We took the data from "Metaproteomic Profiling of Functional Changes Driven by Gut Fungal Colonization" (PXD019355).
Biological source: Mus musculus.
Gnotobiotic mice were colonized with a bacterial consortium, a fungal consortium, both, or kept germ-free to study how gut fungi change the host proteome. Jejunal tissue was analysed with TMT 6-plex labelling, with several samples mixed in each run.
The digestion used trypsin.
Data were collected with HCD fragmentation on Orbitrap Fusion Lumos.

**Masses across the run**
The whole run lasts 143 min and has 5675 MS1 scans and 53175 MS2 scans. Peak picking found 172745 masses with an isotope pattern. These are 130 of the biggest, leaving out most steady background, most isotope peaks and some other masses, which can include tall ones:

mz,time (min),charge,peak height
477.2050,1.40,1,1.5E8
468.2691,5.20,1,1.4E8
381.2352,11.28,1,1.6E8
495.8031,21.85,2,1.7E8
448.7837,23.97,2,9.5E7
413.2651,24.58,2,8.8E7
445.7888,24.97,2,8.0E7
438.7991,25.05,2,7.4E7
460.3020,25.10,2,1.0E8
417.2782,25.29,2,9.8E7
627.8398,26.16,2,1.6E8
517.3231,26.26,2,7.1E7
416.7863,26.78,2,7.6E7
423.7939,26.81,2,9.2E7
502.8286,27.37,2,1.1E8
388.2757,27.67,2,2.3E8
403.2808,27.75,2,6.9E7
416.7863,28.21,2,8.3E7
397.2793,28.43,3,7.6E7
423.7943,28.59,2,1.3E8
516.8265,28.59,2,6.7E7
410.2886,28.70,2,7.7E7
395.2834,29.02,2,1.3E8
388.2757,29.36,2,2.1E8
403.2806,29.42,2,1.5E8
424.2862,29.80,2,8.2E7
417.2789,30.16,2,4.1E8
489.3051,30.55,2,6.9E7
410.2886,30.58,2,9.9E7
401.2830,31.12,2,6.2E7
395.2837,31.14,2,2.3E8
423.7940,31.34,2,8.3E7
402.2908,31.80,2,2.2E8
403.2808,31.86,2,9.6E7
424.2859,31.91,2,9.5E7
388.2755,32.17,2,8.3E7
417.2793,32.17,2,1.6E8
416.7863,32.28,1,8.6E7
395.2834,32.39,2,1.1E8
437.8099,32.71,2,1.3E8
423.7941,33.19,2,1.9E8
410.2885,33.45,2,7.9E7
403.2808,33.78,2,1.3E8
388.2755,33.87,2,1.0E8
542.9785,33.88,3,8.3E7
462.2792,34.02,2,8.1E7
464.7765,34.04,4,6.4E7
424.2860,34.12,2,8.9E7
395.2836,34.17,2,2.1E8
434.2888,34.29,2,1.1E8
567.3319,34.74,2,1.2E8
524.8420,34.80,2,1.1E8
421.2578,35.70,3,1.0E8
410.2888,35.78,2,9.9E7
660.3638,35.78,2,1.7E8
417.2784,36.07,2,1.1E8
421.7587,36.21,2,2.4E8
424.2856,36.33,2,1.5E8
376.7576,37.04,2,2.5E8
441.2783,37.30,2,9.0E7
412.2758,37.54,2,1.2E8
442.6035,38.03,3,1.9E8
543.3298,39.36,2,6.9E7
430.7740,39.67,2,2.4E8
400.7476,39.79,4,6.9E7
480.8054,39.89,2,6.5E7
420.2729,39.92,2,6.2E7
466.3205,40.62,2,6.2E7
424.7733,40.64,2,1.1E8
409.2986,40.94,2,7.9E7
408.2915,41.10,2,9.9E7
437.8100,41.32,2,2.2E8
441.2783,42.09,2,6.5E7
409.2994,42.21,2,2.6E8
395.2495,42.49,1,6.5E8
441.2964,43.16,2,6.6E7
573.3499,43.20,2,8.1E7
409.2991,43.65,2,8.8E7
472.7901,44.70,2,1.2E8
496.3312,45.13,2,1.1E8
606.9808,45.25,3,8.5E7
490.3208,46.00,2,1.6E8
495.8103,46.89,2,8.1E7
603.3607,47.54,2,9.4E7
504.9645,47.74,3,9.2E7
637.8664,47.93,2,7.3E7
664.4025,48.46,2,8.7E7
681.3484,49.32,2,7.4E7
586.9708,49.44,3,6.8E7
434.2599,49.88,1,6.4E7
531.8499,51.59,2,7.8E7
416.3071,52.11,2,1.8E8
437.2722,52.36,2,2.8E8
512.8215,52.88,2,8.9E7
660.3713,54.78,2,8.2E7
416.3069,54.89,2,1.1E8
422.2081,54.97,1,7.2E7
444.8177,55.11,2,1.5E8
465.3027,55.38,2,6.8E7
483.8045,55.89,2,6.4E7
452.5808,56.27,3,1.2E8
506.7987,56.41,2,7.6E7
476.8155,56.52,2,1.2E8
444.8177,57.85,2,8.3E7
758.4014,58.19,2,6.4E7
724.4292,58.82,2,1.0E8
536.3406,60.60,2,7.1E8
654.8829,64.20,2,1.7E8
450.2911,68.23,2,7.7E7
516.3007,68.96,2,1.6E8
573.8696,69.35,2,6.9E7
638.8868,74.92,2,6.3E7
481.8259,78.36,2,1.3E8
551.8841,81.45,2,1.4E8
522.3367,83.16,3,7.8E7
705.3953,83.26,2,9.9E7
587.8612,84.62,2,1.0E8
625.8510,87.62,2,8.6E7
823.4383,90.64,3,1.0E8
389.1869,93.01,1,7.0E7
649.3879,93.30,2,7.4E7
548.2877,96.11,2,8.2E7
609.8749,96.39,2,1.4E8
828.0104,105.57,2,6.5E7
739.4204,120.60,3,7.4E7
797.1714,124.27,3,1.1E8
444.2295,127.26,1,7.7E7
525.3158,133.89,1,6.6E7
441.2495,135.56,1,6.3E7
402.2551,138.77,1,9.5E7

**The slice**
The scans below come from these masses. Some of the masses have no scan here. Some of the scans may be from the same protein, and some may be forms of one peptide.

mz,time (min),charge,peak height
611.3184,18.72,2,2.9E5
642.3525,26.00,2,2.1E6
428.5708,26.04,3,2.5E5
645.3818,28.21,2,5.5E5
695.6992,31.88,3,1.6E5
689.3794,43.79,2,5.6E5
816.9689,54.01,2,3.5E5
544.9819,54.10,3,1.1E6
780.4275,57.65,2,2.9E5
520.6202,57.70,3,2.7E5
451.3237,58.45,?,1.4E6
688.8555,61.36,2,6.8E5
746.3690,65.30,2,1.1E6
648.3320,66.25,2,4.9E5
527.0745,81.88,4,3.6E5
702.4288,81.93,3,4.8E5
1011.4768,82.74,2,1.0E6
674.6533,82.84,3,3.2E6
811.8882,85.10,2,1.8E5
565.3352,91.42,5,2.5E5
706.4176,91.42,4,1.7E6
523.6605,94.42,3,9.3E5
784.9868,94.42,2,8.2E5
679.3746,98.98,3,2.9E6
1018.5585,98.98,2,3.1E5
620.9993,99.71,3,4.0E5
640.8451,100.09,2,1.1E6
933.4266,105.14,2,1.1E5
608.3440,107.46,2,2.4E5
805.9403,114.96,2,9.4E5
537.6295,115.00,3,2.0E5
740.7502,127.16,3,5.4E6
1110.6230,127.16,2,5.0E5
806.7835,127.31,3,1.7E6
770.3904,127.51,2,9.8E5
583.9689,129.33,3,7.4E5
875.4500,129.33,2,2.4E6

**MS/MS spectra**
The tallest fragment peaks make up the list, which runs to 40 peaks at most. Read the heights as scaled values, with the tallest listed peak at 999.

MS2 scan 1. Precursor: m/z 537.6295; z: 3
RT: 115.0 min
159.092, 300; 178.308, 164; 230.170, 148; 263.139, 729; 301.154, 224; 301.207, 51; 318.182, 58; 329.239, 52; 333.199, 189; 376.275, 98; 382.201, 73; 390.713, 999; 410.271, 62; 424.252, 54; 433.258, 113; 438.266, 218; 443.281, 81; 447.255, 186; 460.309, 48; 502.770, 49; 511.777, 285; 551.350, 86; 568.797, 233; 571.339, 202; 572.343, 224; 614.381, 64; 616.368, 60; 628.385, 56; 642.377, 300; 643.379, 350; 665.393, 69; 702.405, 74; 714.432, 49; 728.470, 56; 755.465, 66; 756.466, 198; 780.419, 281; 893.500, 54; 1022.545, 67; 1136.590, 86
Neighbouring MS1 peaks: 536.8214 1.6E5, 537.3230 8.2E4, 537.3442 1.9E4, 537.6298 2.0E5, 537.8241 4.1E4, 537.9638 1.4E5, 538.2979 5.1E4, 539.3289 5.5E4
Proposed peptide: (tmt)-AHLNDLENIVPF
Probability: 99%
Peak assignments: 390.713 = b5^2+; 263.139 = y2; 511.777 = b7^2+; 780.419 = b5; 568.797 = b8^2+; 438.266 = b2; 333.199 = b4^2+; 447.255 = b6^2+; 230.170 = cleaved tag; 551.350 = b3; 1136.590 = b8; 382.201 = b5-NH3^2+; 665.393 = b4; 1022.545 = b7; 410.271 = a2; 893.500 = b6; 424.252 = NIVP internal; 301.207 = b1; 502.770 = b7-H2O^2+

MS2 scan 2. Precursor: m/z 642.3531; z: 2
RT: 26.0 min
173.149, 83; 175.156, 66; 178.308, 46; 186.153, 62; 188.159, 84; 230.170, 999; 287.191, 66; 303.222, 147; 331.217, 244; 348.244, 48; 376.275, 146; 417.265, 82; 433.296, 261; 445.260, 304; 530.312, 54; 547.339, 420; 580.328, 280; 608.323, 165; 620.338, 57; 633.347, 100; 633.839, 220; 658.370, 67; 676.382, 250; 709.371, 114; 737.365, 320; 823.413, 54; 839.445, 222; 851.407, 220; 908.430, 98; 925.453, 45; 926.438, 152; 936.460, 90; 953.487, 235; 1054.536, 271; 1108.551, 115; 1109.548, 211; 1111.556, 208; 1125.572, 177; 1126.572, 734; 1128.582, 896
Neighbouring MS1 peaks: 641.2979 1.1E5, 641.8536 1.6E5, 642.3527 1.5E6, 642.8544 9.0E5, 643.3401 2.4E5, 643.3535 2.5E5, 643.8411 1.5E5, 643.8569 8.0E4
Proposed peptide: (tmt)-TNYENGK(tmt)
Probability: 99%
Peak assignments: 230.170 = cleaved tag; 547.339 = y3; 737.365 = b4; 445.260 = b2; 580.328 = a3; 433.296 = y2; 676.382 = y4; 331.217 = b1; 953.487 = y6; 839.445 = y5; 633.839 = precursor-NH3^2+; 851.407 = b5; 608.323 = b3; 303.222 = a1; 376.275 = y1; 709.371 = a4; 633.347 = precursor-H2O^2+; 908.430 = b6; 936.460 = y6-NH3; 417.265 = a2; 658.370 = y4-H2O; 823.413 = a5; 530.312 = y3-NH3

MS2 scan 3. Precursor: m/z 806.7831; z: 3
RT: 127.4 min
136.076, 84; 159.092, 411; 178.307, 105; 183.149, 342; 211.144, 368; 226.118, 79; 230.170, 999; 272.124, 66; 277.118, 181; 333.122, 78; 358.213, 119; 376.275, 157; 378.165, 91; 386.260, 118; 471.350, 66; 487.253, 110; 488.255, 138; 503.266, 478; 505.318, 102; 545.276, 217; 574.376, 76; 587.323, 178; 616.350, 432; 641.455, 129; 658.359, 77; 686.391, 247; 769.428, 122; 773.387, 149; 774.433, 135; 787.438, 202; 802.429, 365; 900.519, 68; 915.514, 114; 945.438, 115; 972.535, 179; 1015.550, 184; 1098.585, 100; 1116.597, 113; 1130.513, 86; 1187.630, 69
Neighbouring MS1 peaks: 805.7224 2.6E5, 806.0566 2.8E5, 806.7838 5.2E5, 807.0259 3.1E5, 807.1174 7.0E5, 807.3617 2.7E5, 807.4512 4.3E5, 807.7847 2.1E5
Proposed peptide: (tmt)-EEVVTIDTWMQGLLK(tmt)PT
Probability: 99%
Peak assignments: 230.170 = cleaved tag; 159.092 = immonium W; 686.391 = b4; 787.438 = b5; 1015.550 = b7; 587.323 = b3; 488.255 = b2; 641.455 = GLLK(tmt) internal; 769.428 = b5-H2O; 1116.597 = b8; 1098.585 = b8-H2O; 574.376 = y3; 900.519 = b6

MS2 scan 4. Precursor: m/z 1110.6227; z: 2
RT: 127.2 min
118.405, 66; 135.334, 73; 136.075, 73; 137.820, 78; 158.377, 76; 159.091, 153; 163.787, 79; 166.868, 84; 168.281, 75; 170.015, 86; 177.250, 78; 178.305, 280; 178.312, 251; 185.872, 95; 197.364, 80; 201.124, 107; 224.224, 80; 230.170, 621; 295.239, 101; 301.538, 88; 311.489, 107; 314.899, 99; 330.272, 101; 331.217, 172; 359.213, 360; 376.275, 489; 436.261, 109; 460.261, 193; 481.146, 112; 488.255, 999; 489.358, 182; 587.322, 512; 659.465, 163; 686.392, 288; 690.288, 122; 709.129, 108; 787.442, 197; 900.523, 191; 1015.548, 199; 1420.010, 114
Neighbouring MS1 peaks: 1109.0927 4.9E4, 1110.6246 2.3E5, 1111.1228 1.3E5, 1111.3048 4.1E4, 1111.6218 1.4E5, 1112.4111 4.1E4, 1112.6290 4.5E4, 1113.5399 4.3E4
Relative to scan 3, the neutral mass is about 198.10 Da lighter. The peaks in common include scan 3's b2, b3, b4, b5, b6 and b7. Shifted by that mass: that scan's y3 to 376.275 (y1 here).
Proposed peptide: (tmt)-EEVVTIDTWMQGLLK(tmt)
Probability: 99%
Peak assignments: 488.255 = b2; 230.170 = cleaved tag; 587.322 = b3; 376.275 = y1; 359.213 = b1; 686.392 = b4; 1015.548 = b7; 787.442 = b5; 460.261 = a2; 900.523 = b6; 489.358 = y2; 331.217 = a1; 659.465 = y4; 159.091 = immonium W; 201.124 = VT internal

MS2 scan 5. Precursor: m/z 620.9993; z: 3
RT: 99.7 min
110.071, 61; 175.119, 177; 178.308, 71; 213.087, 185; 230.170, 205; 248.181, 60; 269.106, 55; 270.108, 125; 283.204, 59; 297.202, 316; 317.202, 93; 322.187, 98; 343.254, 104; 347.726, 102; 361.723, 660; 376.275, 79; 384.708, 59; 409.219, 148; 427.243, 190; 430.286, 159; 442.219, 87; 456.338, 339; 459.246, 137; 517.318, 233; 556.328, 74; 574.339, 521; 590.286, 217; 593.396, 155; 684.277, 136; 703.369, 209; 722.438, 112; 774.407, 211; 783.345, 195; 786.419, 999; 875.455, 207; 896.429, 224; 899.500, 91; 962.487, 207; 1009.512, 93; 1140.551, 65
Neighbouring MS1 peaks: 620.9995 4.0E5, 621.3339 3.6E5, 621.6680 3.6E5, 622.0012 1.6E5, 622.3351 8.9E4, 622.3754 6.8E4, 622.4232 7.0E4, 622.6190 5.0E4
Proposed peptide: (tmt)-SLSGPDLSTALMHFR
Probability: 99%
Peak assignments: 786.419 = b6; 574.339 = b4; 517.318 = b3; 590.286 = y4; 774.407 = y6; 703.369 = y5; 875.455 = y7; 962.487 = y8; 230.170 = cleaved tag; 213.087 = PD internal; 175.119 = y1; 430.286 = b2; 459.246 = y3; 270.108 = GPD internal; 322.187 = y2; 317.202 = b1; 899.500 = b7; 442.219 = y3-NH3; 556.328 = b4-H2O; 110.071 = immonium H; 269.106 = MH internal

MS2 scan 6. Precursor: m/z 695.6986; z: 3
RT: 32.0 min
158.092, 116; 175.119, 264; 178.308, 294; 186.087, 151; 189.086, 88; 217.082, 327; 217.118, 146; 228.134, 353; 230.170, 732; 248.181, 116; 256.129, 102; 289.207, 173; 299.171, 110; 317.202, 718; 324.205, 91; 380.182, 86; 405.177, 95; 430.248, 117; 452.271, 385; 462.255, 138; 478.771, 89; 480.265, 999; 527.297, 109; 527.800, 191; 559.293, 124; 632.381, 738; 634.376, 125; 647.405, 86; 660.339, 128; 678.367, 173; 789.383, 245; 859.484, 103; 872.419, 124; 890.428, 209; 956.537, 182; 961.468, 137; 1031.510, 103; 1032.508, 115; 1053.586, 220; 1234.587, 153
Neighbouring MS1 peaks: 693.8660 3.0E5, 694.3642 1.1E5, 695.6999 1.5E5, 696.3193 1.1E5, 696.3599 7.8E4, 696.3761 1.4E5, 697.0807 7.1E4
Proposed peptide: (tmt)-AEETETAAPPPDK(tmt)DR
Probability: 99%
Peak assignments: 230.170 = cleaved tag; 175.119 = y1; 789.383 = b5; 1053.586 = y7; 890.428 = b6; 956.537 = y6; 961.468 = b7; 660.339 = b4; 559.293 = b3; 872.419 = b6-H2O; 430.248 = b2; 158.092 = y1-NH3; 1032.508 = b8; 527.297 = y7^2+; 859.484 = y5; 324.205 = y3^2+; 478.771 = y6^2+; 647.405 = y3

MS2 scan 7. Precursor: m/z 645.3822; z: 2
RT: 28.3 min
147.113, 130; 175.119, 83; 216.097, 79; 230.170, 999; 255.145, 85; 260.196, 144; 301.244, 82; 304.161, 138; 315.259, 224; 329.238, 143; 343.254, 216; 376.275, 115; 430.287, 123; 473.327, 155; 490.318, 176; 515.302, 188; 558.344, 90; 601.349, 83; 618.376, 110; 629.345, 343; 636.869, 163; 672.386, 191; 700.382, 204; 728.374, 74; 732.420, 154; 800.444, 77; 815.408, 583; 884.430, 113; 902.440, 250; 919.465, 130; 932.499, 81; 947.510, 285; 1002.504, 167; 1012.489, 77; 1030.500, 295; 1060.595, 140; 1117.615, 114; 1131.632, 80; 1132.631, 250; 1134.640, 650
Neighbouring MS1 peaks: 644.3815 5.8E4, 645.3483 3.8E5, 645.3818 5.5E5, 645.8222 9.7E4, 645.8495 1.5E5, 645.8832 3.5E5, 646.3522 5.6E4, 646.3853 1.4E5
Proposed peptide: (tmt)-LSQNQGGK(tmt)
Probability: 99%
Peak assignments: 230.170 = cleaved tag; 947.510 = y7; 315.259 = a1; 343.254 = b1; 672.386 = b4; 490.318 = y3; 636.869 = precursor-NH3^2+; 732.420 = y5; 430.287 = b2; 376.275 = y1; 618.376 = y4; 558.344 = b3; 601.349 = y4-NH3; 800.444 = b5

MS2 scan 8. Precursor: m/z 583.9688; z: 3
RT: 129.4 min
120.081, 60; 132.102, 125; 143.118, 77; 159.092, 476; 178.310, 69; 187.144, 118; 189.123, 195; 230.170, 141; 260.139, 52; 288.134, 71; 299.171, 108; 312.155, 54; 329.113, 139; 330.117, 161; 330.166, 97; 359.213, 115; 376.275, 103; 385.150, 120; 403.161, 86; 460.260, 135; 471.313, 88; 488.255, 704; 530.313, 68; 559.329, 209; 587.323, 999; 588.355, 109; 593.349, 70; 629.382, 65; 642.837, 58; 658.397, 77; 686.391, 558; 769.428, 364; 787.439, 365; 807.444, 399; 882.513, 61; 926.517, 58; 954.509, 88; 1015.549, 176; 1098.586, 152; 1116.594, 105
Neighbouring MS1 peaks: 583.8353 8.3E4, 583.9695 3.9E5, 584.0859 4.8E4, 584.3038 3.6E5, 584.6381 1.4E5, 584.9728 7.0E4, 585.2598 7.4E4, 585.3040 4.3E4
Compared with scan 4, this peptide measures about 470.35 Da lighter. Recurring here: scan 4's b1, b2, b3, b4, b5 and b7. Moved by the same mass: that scan's y4 to 189.123 (y2 here).
Proposed peptide: (tmt)-EEVVTIDTWMQGL
Probability: 99%
Peak assignments: 587.323 = b3; 488.255 = b2; 686.391 = b4; 159.092 = immonium W; 787.439 = b5; 769.428 = b5-H2O; 559.329 = a3; 189.123 = y2; 1015.549 = b7; 1098.586 = b8-H2O; 230.170 = cleaved tag; 460.260 = a2; 132.102 = y1; 385.150 = DTW-H2O internal; 359.213 = b1; 299.171 = y3-H2O; 1116.594 = b8; 330.166 = TID internal; 403.161 = DTW internal; 658.397 = a4; 288.134 = TW internal; 882.513 = b6-H2O; 312.155 = TID-H2O internal; 260.139 = TW-CO internal

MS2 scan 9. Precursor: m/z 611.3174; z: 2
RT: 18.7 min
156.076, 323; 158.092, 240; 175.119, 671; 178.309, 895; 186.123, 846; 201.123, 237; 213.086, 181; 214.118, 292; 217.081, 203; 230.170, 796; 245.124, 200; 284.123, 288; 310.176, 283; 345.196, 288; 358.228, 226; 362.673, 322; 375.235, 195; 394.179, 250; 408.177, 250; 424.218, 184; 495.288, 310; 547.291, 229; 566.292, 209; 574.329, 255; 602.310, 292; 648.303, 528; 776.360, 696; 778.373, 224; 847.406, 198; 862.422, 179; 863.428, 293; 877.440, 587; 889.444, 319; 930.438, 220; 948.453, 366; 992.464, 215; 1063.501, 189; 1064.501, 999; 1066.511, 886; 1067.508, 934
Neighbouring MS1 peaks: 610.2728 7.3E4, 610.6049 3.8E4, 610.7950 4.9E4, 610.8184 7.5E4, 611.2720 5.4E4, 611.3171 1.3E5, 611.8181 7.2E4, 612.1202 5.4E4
Proposed peptide: (tmt)-DSSEQIASR
Probability: 99%
Peak assignments: 230.170 = cleaved tag; 776.360 = b5; 175.119 = y1; 877.440 = y8; 648.303 = b4; 889.444 = b6; 602.310 = precursor-H2O^2+; 345.196 = b1; 574.329 = y5; 158.092 = y1-NH3; 245.124 = y2-NH3

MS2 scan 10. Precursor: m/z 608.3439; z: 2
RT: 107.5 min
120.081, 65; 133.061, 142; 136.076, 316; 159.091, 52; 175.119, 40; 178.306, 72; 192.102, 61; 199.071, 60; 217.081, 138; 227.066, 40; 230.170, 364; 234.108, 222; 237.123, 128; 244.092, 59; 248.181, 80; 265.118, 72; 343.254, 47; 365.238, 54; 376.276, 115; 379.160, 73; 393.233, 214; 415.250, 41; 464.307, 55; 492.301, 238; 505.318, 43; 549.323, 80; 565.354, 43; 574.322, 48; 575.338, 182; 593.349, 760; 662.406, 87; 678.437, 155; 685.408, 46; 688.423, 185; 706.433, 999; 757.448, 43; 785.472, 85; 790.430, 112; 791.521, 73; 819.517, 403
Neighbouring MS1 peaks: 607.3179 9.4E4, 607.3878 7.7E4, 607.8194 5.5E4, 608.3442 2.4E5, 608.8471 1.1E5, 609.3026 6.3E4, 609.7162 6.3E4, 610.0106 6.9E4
Proposed peptide: (tmt)-YVTLIYTN
Probability: 99%
Peak assignments: 706.433 = b4; 593.349 = b3; 819.517 = b5; 230.170 = cleaved tag; 136.076 = immonium Y; 492.301 = b2; 234.108 = y2; 393.233 = b1; 688.423 = b4-H2O; 575.338 = b3-H2O; 678.437 = a4; 133.061 = y1; 217.081 = y2-NH3; 237.123 = YT-CO internal; 791.521 = a5; 379.160 = y3-H2O; 265.118 = YT internal; 464.307 = a2; 365.238 = a1; 565.354 = a3

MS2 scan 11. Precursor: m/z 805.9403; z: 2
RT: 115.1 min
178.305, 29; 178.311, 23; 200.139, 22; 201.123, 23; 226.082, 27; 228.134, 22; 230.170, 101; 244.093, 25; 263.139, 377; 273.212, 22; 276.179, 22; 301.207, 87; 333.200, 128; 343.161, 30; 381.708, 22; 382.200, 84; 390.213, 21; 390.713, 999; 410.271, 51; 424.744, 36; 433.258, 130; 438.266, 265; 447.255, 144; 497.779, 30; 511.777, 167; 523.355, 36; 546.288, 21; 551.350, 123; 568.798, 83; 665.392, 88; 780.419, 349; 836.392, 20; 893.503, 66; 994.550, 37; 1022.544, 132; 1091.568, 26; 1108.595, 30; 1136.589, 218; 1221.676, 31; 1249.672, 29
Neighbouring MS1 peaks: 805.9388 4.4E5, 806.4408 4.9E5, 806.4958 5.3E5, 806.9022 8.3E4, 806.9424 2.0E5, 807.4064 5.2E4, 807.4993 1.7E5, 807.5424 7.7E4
Same neutral mass as scan 1, at another charge and at about the same time. Recurring here: that scan's b5, b6, b6^2+, b7, b7^2+, b8, b8^2+ and y2.
Proposed peptide: (tmt)-AHLNDLENIVPF
Probability: 99%
Peak assignments: 263.139 = y2; 780.419 = b5; 438.266 = b2; 1136.589 = b8; 511.777 = b7^2+; 447.255 = b6^2+; 1022.544 = b7; 551.350 = b3; 230.170 = cleaved tag; 665.392 = b4; 301.207 = b1; 568.798 = b8^2+; 893.503 = b6; 410.271 = a2; 994.550 = a7; 523.355 = a3; 1221.676 = a9; 343.161 = LND internal; 1108.595 = a8; 1249.672 = b9; 226.082 = EN-H2O internal; 244.093 = EN internal; 228.134 = LN internal; 200.139 = LN-CO internal; 273.212 = a1

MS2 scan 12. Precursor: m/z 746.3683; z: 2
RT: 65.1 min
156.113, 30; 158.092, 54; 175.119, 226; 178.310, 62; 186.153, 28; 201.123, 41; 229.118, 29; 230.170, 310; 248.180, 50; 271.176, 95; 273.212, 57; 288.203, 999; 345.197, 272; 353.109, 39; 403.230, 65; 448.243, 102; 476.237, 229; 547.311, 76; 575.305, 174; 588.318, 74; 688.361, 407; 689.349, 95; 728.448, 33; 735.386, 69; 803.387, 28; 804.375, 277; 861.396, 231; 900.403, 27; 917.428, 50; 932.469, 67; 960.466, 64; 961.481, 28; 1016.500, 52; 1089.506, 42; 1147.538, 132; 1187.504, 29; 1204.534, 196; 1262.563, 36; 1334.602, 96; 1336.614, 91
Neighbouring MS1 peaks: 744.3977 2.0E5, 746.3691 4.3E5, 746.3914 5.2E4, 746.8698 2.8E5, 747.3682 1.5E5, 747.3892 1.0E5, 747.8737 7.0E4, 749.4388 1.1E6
Proposed peptide: (tmt)-DMVNDGVEDLR
Probability: 99%
Peak assignments: 288.203 = y2; 688.361 = y6; 230.170 = cleaved tag; 804.375 = b5; 345.197 = b1; 861.396 = b6; 476.237 = b2; 175.119 = y1; 1204.534 = b9; 575.305 = b3; 1147.538 = y10; 448.243 = a2; 689.349 = b4; 271.176 = y2-NH3; 547.311 = a3; 932.469 = a7; 403.230 = y3; 960.466 = b7; 158.092 = y1-NH3; 1016.500 = y9; 917.428 = y8; 1089.506 = b8; 201.123 = VE-CO internal; 229.118 = VE internal; 1187.504 = b9-NH3; 803.387 = y7; 900.403 = y8-NH3

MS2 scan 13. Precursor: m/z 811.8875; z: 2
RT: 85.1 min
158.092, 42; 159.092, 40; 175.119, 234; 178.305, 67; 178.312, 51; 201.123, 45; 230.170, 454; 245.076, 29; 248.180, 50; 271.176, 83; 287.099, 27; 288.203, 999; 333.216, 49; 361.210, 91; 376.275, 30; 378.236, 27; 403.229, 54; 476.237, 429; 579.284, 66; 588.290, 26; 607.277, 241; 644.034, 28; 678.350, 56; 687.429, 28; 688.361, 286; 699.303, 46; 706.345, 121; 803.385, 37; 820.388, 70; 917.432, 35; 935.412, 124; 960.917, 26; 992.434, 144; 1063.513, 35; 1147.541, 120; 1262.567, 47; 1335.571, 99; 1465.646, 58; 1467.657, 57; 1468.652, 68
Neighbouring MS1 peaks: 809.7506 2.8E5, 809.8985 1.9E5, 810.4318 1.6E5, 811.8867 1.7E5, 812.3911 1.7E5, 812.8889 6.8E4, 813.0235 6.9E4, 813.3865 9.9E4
Against scan 12, the neutral mass is about 131.04 Da heavier. Shared peaks include scan 12's y1, y2, y3, y6, y7, y8 and y10. Moved by the same mass: that scan's b1 to 476.237 (b2 here), b2 to 607.277 (b3 here), b3 to 706.345 (b4 here), b4 to 820.388 (b5 here), b5 to 935.412 (b6 here).
Proposed peptide: (tmt)-MDMVNDGVEDLR
Probability: 99%
Peak assignments: 288.203 = y2; 230.170 = cleaved tag; 476.237 = b2; 688.361 = y6; 607.277 = b3; 175.119 = y1; 992.434 = b7; 935.412 = b6; 706.345 = b4; 1147.541 = y10; 1335.571 = b10; 361.210 = b1; 271.176 = y2-NH3; 820.388 = b5; 579.284 = a3; 678.350 = a4; 403.229 = y3; 333.216 = a1; 1262.567 = y11; 158.092 = y1-NH3; 803.385 = y7; 917.432 = y8; 245.076 = ED internal; 287.099 = NDG internal

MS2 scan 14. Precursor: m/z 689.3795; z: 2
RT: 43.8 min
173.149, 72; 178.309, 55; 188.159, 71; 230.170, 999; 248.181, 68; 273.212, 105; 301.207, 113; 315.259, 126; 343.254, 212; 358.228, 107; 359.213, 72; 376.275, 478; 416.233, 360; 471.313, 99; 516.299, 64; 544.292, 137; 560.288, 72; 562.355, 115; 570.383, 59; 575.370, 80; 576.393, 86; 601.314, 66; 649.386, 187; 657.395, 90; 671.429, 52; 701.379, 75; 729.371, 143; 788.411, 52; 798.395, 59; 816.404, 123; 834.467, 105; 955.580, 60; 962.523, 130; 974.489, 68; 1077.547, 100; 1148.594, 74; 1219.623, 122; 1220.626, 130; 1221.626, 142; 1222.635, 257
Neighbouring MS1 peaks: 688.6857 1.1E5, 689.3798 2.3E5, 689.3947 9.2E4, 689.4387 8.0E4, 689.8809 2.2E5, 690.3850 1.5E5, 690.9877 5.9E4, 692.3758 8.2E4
Proposed peptide: (tmt)-ADQGQSWK(tmt)
Probability: 99%
Peak assignments: 230.170 = cleaved tag; 376.275 = y1; 416.233 = b2; 649.386 = y3; 729.371 = b5; 544.292 = b3; 962.523 = y6; 816.404 = b6; 562.355 = y2; 301.207 = b1; 834.467 = y5; 273.212 = a1; 1077.547 = y7; 701.379 = a5; 601.314 = b4; 516.299 = a3; 798.395 = b6-H2O; 788.411 = a6

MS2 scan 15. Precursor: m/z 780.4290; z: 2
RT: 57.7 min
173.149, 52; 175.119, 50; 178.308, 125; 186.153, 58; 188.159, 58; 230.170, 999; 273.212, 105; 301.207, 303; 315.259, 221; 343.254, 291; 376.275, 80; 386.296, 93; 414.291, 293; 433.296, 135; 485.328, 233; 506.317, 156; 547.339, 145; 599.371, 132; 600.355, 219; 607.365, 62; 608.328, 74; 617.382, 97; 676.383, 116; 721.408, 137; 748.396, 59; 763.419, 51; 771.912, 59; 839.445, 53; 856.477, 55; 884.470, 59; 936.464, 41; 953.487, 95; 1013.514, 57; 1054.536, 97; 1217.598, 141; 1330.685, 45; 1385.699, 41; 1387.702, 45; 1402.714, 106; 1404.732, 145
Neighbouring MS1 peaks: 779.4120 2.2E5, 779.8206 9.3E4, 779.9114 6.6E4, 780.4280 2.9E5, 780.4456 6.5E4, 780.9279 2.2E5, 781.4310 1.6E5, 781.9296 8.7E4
Compared with scan 2, the neutral mass is about 276.15 Da heavier. The peaks in common include that scan's y1, y2, y3, y4, y5 and y6. Moved by the same mass: scan 2's b1 to 607.365 (b3 here), b2 to 721.408 (b4 here), b3 to 884.470 (b5 here), b4 to 1013.514 (b6 here).
Proposed peptide: (tmt)-IYTNYENGK(tmt)
Probability: 99%
Peak assignments: 230.170 = cleaved tag; 343.254 = b1; 315.259 = a1; 506.317 = b2; 547.339 = y3; 1217.598 = y8; 721.408 = b4; 433.296 = y2; 676.383 = y4; 1054.536 = y7; 953.487 = y6; 376.275 = y1; 607.365 = b3; 771.912 = precursor-NH3^2+; 884.470 = b5; 1013.514 = b6; 856.477 = a5; 839.445 = y5; 936.464 = y6-NH3

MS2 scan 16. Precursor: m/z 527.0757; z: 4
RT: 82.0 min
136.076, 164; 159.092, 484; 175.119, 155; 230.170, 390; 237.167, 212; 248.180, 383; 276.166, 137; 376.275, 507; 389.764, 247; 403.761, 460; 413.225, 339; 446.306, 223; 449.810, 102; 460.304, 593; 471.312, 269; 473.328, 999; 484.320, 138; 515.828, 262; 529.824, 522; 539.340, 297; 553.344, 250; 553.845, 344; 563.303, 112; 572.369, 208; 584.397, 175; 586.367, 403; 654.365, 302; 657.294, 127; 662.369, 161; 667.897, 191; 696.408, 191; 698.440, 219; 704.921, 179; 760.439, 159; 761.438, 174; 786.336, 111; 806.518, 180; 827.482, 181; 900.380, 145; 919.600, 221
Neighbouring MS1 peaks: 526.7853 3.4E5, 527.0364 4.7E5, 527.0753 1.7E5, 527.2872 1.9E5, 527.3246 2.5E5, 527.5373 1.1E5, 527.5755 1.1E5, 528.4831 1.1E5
Proposed peptide: (tmt)-LK(tmt)PTC(cam)LYGQLPK(tmt)
Probability: 99%
Peak assignments: 473.328 = y2; 529.824 = b5^2+; 376.275 = y1; 586.367 = b6^2+; 230.170 = cleaved tag; 237.167 = y2^2+; 667.897 = b7^2+; 696.408 = b8^2+; 136.076 = immonium Y; 760.439 = b9^2+; 449.810 = b4^2+

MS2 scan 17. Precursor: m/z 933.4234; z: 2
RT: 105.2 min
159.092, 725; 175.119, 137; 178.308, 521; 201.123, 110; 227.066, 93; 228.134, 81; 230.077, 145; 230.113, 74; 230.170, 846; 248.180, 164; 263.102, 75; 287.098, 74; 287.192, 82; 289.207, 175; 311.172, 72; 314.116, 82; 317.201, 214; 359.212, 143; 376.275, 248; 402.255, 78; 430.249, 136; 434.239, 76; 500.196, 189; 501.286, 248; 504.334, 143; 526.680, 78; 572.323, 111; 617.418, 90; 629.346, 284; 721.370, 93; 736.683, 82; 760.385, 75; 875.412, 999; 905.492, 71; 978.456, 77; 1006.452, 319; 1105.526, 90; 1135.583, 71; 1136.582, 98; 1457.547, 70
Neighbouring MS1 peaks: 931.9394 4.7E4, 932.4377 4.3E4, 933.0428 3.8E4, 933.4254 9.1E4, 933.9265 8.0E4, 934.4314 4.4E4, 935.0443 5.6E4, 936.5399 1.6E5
Proposed peptide: (tmt)-EAAQMDMVNDGVEDL
Probability: 99%
Peak assignments: 875.412 = b6; 230.170 = cleaved tag; 1006.452 = b7; 629.346 = b4; 501.286 = b3; 359.212 = b1; 430.249 = b2; 1105.526 = b8; 402.255 = a2; 978.456 = a7; 760.385 = b5; 287.098 = NDG internal

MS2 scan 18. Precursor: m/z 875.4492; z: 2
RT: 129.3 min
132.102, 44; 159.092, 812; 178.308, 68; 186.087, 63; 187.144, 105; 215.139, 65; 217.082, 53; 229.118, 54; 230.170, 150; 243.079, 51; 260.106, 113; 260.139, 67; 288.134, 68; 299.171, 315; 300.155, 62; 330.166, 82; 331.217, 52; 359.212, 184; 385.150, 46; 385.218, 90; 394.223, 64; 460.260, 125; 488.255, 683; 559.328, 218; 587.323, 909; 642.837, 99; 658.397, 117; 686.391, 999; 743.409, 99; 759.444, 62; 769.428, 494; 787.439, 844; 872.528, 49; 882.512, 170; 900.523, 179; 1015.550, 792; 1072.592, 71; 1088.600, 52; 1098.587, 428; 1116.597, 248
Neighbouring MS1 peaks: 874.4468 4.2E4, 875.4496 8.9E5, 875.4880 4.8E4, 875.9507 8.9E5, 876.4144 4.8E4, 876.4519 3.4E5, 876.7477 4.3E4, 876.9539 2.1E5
The same neutral mass as scan 8, in a different charge state and at about the same time. Recurring here: scan 8's b1, b2, b3, b4, b5, b7, b8 and y1.
Proposed peptide: (tmt)-EEVVTIDTWMQGL
Probability: 99%
Peak assignments: 686.391 = b4; 587.323 = b3; 787.439 = b5; 159.092 = immonium W; 1015.550 = b7; 488.255 = b2; 769.428 = b5-H2O; 1098.587 = b8-H2O; 299.171 = y3-H2O; 1116.597 = b8; 559.328 = a3; 359.212 = b1; 900.523 = b6; 882.512 = b6-H2O; 230.170 = cleaved tag; 460.260 = a2; 658.397 = a4; 260.106 = MQ internal; 187.144 = TI-CO internal; 330.166 = TID internal; 288.134 = TW internal; 260.139 = TW-CO internal; 215.139 = TI internal; 186.087 = QG internal; 759.444 = a5; 300.155 = y3-NH3; 229.118 = EV internal; 217.082 = DT internal; 331.217 = a1; 1088.600 = a8; 872.528 = a6; 132.102 = y1

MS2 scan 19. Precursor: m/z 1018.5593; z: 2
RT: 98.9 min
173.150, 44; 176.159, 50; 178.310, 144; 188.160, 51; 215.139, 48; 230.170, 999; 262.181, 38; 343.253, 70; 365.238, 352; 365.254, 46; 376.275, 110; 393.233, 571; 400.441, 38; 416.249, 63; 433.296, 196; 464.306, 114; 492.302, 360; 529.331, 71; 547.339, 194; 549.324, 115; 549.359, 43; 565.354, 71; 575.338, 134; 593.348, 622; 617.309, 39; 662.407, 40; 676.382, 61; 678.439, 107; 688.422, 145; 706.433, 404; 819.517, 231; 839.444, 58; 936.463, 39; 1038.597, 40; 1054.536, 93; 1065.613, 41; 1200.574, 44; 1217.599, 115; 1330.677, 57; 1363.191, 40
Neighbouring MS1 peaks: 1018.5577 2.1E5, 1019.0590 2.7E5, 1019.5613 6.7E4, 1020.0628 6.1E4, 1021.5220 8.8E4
Compared with scan 15, the neutral mass is about 476.26 Da heavier. Shared peaks include scan 15's y1, y2, y3, y4, y5, y7 and y8. Shifted by that mass: scan 15's b1 to 819.517 (b5 here).
Proposed peptide: (tmt)-YVTLIYTNYENGK(tmt)
Probability: 99%
Peak assignments: 230.170 = cleaved tag; 593.348 = b3; 393.233 = b1; 706.433 = b4; 492.302 = b2; 365.238 = a1; 819.517 = b5; 433.296 = y2; 547.339 = y3; 688.422 = b4-H2O; 575.338 = b3-H2O; 1217.599 = y8; 464.306 = a2; 376.275 = y1; 678.439 = a4; 1054.536 = y7; 565.354 = a3; 529.331 = y3-H2O; 676.382 = y4; 839.444 = y5; 1330.677 = y9; 215.139 = TL internal; 1200.574 = y8-NH3; 1065.613 = b7-H2O; 936.463 = y6-NH3

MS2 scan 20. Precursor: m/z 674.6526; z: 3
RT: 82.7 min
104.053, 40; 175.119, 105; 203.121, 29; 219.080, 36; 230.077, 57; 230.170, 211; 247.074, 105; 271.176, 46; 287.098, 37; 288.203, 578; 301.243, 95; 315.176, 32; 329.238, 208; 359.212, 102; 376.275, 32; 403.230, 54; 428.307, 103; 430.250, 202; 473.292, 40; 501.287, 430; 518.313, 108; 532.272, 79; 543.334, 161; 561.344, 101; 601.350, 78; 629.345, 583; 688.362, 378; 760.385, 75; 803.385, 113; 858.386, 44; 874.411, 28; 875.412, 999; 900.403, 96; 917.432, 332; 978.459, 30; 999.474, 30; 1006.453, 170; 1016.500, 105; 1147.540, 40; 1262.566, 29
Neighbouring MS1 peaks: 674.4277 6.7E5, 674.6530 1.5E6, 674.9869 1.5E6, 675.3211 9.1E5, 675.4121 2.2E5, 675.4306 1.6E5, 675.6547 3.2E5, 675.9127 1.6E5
Against scan 17, the neutral mass is about 156.10 Da heavier. Shared peaks include scan 17's b1, b2, b3, b4, b5, b6 and b7.
Proposed peptide: (tmt)-EAAQMDMVNDGVEDLR
Probability: 99%
Peak assignments: 875.412 = b6; 629.345 = b4; 288.203 = y2; 501.287 = b3; 688.362 = y6; 917.432 = y8; 230.170 = cleaved tag; 430.250 = b2; 1006.453 = b7; 803.385 = y7; 175.119 = y1; 1016.500 = y9; 247.074 = MD internal; 359.212 = b1; 900.403 = y8-NH3; 532.272 = y4; 601.350 = a4; 760.385 = b5; 230.077 = ND internal; 403.230 = y3; 271.176 = y2-NH3; 858.386 = b6-NH3; 104.053 = immonium M; 1147.540 = y10; 473.292 = a3; 287.098 = NDG internal; 219.080 = MD-CO internal; 978.459 = a7; 999.474 = y9-NH3; 1262.566 = y11

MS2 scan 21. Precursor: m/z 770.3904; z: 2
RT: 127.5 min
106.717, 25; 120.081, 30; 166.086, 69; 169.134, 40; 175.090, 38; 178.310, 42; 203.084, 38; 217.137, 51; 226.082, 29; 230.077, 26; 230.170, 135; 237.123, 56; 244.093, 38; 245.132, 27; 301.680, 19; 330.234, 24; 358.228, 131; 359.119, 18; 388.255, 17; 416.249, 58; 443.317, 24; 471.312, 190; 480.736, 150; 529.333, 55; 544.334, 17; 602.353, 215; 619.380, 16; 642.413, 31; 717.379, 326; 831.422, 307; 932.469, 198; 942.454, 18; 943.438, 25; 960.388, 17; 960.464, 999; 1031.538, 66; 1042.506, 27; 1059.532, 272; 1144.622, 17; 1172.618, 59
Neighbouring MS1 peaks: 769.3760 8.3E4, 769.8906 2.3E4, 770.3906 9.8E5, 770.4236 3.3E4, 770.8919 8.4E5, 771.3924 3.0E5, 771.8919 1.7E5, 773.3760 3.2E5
Proposed peptide: (tmt)-QLMDNEVLMAF
Probability: 99%
Peak assignments: 960.464 = b6; 717.379 = b4; 831.422 = b5; 1059.532 = b7; 602.353 = b3; 932.469 = a6; 471.312 = b2; 230.170 = cleaved tag; 358.228 = b1; 166.086 = y1; 1031.538 = a7; 1172.618 = b8; 237.123 = y2; 217.137 = LM-CO internal; 203.084 = MA internal; 175.090 = MA-CO internal; 244.093 = NE internal; 120.081 = immonium F; 226.082 = NE-H2O internal; 1042.506 = b7-NH3; 245.132 = LM internal; 230.077 = DN internal; 943.438 = b6-NH3; 443.317 = a2; 330.234 = a1; 359.119 = DNE internal; 942.454 = b6-H2O; 1144.622 = a8

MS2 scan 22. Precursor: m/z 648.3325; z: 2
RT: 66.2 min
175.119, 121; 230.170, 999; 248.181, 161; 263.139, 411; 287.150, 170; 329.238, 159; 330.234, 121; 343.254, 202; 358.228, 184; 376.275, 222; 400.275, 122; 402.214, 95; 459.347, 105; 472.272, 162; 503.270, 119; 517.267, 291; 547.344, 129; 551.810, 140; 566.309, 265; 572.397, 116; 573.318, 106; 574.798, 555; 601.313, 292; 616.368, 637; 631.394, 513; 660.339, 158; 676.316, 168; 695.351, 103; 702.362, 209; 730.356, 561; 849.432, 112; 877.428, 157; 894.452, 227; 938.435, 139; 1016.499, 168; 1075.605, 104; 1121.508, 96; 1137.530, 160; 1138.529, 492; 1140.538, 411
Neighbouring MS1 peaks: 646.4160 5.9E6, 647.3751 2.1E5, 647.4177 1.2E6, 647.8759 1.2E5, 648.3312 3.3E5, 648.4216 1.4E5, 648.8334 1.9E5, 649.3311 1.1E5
Proposed peptide: (tmt)-QNEEFRPF
Probability: 99%
Peak assignments: 230.170 = cleaved tag; 730.356 = b4; 263.139 = y2; 601.313 = b3; 517.267 = b6^2+; 566.309 = y4; 702.362 = a4; 358.228 = b1; 1016.499 = b6-NH3; 472.272 = b2; 877.428 = b5; 938.435 = y7; 330.234 = a1; 849.432 = a5; 573.318 = a3; 695.351 = y5; 402.214 = y3-NH3

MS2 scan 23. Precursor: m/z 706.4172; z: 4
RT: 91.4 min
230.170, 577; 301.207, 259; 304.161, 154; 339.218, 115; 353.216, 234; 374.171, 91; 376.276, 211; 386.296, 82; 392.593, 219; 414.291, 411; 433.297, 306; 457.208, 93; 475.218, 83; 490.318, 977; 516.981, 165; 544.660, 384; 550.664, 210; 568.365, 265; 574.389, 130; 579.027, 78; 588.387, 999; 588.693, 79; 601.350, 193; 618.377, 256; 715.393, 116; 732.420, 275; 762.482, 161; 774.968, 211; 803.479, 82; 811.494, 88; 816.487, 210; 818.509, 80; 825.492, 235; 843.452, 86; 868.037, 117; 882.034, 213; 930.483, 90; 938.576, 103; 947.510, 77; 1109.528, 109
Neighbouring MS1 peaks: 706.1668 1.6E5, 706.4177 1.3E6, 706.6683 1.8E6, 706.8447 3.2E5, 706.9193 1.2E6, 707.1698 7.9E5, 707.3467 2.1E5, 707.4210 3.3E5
Relative to scan 7, the neutral mass is about 1532.89 Da heavier. The peaks in common include that scan's y1, y3, y4, y5 and y7.
Proposed peptide: (tmt)-ALPGHLK(tmt)PFETLLSQNQGGK(tmt)
Probability: 99%
Peak assignments: 588.387 = b7^2+; 490.318 = y3; 230.170 = cleaved tag; 414.291 = b2; 433.297 = y2; 732.420 = y5; 568.365 = b4; 301.207 = b1; 618.377 = y4; 825.492 = b11^2+; 353.216 = b5^2+; 392.593 = b7^3+; 882.034 = b12^2+; 376.276 = y1; 774.968 = b10^2+; 816.487 = b11-H2O^2+; 550.664 = b11^3+; 601.350 = y4-NH3; 516.981 = b10^3+; 762.482 = PGHLK(tmt) internal; 715.393 = y5-NH3; 938.576 = b13^2+; 374.171 = PFE internal; 930.483 = y7-NH3; 843.452 = y6-NH3; 475.218 = PFET internal; 386.296 = a2; 818.509 = b6; 947.510 = y7

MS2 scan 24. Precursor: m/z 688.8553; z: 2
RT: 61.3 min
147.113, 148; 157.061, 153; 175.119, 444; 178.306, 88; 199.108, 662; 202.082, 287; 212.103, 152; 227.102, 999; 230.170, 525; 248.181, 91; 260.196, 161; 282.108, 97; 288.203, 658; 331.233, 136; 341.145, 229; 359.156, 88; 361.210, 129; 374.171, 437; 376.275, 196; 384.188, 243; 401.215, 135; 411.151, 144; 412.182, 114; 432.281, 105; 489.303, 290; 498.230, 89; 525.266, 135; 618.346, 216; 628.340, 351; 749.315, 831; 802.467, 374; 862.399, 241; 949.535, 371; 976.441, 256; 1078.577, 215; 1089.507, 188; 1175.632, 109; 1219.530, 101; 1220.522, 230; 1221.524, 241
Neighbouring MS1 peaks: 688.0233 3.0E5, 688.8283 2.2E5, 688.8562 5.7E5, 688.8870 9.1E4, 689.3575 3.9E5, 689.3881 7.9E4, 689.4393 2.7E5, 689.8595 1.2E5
Relative to scan 12, this peptide measures about 115.03 Da lighter. Shared peaks include that scan's y1 and y2. Shifted by that mass: scan 12's b2 to 361.210 (b1 here), b9 to 1089.507 (b8 here).
Proposed peptide: (tmt)-MVNDGVEDLR
Probability: 55%
Close rivals: none of these (45%)
Peak assignments: 288.203 = y2; 230.170 = cleaved tag; 175.119 = y1; 1089.507 = b8; 361.210 = b1; 432.281 = a2

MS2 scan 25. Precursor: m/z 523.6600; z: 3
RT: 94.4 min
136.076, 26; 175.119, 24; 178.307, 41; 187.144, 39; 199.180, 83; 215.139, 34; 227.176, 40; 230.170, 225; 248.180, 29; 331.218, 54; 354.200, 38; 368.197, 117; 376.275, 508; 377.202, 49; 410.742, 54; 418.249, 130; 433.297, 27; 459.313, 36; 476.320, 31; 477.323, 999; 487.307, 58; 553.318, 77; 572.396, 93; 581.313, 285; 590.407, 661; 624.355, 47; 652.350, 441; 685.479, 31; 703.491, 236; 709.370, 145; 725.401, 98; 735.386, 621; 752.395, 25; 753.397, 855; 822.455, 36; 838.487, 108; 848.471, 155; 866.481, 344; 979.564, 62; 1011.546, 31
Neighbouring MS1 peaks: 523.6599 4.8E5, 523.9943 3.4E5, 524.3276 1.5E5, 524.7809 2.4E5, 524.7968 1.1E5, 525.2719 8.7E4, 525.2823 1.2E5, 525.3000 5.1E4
Proposed peptide: (tmt)-TSYATIILTK(tmt)
Probability: 99%
Peak assignments: 477.323 = y2; 753.397 = b5; 590.407 = y3; 735.386 = b5-H2O; 376.275 = y1; 652.350 = b4; 866.481 = b6; 581.313 = b3; 703.491 = y4; 230.170 = cleaved tag; 848.471 = b6-H2O; 418.249 = b2; 838.487 = a6; 725.401 = a5; 572.396 = y3-H2O; 199.180 = II-CO internal; 553.318 = a3; 979.564 = b7; 331.218 = b1; 624.355 = a4; 227.176 = II internal; 187.144 = TI-CO internal; 459.313 = y6^2+; 215.139 = TI internal; 685.479 = y4-H2O; 136.076 = immonium Y

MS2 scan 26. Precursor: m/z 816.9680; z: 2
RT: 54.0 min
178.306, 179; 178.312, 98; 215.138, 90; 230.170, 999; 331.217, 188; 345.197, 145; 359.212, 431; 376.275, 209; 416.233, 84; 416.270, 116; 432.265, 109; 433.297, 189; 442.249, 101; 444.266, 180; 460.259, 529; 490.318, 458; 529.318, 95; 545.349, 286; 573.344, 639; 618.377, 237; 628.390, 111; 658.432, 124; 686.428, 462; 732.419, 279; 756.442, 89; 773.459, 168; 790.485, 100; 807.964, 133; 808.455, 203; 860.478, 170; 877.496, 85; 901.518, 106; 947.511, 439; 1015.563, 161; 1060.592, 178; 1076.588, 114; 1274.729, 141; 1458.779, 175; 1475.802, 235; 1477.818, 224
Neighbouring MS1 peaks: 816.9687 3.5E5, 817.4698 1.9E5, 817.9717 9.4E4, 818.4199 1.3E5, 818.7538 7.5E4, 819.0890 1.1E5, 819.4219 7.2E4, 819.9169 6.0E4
Relative to scan 7, the neutral mass is about 343.17 Da heavier. The peaks in common include that scan's y1, y3, y4, y5 and y7. Moved by the same mass: scan 7's b1 to 686.428 (b4 here), b2 to 773.459 (b5 here), b3 to 901.518 (b6 here), b4 to 1015.563 (b7 here).
Proposed peptide: (tmt)-ETLLSQNQGGK(tmt)
Probability: 99%
Peak assignments: 230.170 = cleaved tag; 573.344 = b3; 460.259 = b2; 686.428 = b4; 490.318 = y3; 947.511 = y7; 359.212 = b1; 545.349 = a3; 732.419 = y5; 618.377 = y4; 376.275 = y1; 808.455 = precursor-NH3^2+; 433.297 = y2; 331.217 = a1; 1060.592 = y8; 860.478 = y6; 773.459 = b5; 1015.563 = b7; 1274.729 = y10; 807.964 = precursor-H2O^2+; 658.432 = a4; 416.270 = y2-NH3; 432.265 = a2; 901.518 = b6; 442.249 = b2-H2O; 215.138 = TL internal

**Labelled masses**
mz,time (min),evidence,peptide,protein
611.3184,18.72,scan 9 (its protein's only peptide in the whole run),(tmt)-DSSEQIASR,Synpo2 (rests on one peptide)
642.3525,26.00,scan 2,(tmt)-TNYENGK(tmt),Gstp1
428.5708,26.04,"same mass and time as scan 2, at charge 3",(tmt)-TNYENGK(tmt),Gstp1
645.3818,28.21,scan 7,(tmt)-LSQNQGGK(tmt),Gstp1 (or a close relative)
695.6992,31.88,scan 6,(tmt)-AEETETAAPPPDK(tmt)DR,Ppp4r2
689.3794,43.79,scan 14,(tmt)-ADQGQSWK(tmt),Gstp1 (or a close relative)
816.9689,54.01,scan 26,(tmt)-ETLLSQNQGGK(tmt),Gstp1 (or a close relative)
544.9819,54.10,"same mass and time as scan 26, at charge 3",(tmt)-ETLLSQNQGGK(tmt),Gstp1 (or a close relative)
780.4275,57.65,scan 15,(tmt)-IYTNYENGK(tmt),Gstp1
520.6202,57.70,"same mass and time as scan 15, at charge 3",(tmt)-IYTNYENGK(tmt),Gstp1
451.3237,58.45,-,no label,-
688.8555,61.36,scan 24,(tmt)-MVNDGVEDLR (uncertain),"Gstp1 (or a close relative), if the peptide is right"
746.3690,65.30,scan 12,(tmt)-DMVNDGVEDLR,Gstp1 (or a close relative)
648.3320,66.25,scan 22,(tmt)-QNEEFRPF,Rer1
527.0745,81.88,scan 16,(tmt)-LK(tmt)PTC(cam)LYGQLPK(tmt),Gstp1 (or a close relative)
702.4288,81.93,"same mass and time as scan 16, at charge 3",(tmt)-LK(tmt)PTC(cam)LYGQLPK(tmt),Gstp1 (or a close relative)
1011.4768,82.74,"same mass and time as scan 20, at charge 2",(tmt)-EAAQMDMVNDGVEDLR,Gstp1
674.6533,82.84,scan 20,(tmt)-EAAQMDMVNDGVEDLR,Gstp1
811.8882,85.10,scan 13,(tmt)-MDMVNDGVEDLR,Gstp1
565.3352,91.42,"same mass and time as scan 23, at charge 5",(tmt)-ALPGHLK(tmt)PFETLLSQNQGGK(tmt),Gstp1 (or a close relative)
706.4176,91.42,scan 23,(tmt)-ALPGHLK(tmt)PFETLLSQNQGGK(tmt),Gstp1 (or a close relative)
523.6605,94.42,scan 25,(tmt)-TSYATIILTK(tmt),Mgst1
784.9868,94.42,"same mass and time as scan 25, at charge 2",(tmt)-TSYATIILTK(tmt),Mgst1
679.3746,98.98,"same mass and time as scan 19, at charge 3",(tmt)-YVTLIYTNYENGK(tmt),Gstp1
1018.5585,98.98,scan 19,(tmt)-YVTLIYTNYENGK(tmt),Gstp1
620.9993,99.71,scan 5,(tmt)-SLSGPDLSTALMHFR,Mgst1
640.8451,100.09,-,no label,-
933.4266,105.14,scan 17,(tmt)-EAAQMDMVNDGVEDL,Gstp1
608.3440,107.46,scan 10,(tmt)-YVTLIYTN,Gstp1
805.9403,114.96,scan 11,(tmt)-AHLNDLENIVPF,Mgst1
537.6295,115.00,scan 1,(tmt)-AHLNDLENIVPF,Mgst1
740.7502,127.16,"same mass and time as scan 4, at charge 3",(tmt)-EEVVTIDTWMQGLLK(tmt),Gstp1 (or a close relative)
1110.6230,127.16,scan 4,(tmt)-EEVVTIDTWMQGLLK(tmt),Gstp1 (or a close relative)
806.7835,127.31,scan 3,(tmt)-EEVVTIDTWMQGLLK(tmt)PT,Gstp1 (or a close relative)
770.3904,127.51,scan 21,(tmt)-QLMDNEVLMAF,Mgst1
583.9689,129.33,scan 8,(tmt)-EEVVTIDTWMQGL,Gstp1 (or a close relative)
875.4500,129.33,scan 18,(tmt)-EEVVTIDTWMQGL,Gstp1 (or a close relative)

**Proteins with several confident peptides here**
- Scans 1, 5, 11, 21 and 25: 4 peptides of Microsomal glutathione S-transferase 1 (Mgst1, Q91VS7). These scans cover residues 6-26, 75-86 and 94-108 of its 155 residues.
- Scans 2, 3, 4, 7, 8, 10, 12, 13, 14, 15, 16, 17, 18, 19, 20, 23 and 26: 16 peptides of Glutathione S-transferase P 1 (Gstp1, P19157). These scans cover residues 23-55, 86-101, 104-116 and 122-141 of its 210 residues. 9 of the peptides could also come from a close relative. Scan 24 may belong here too.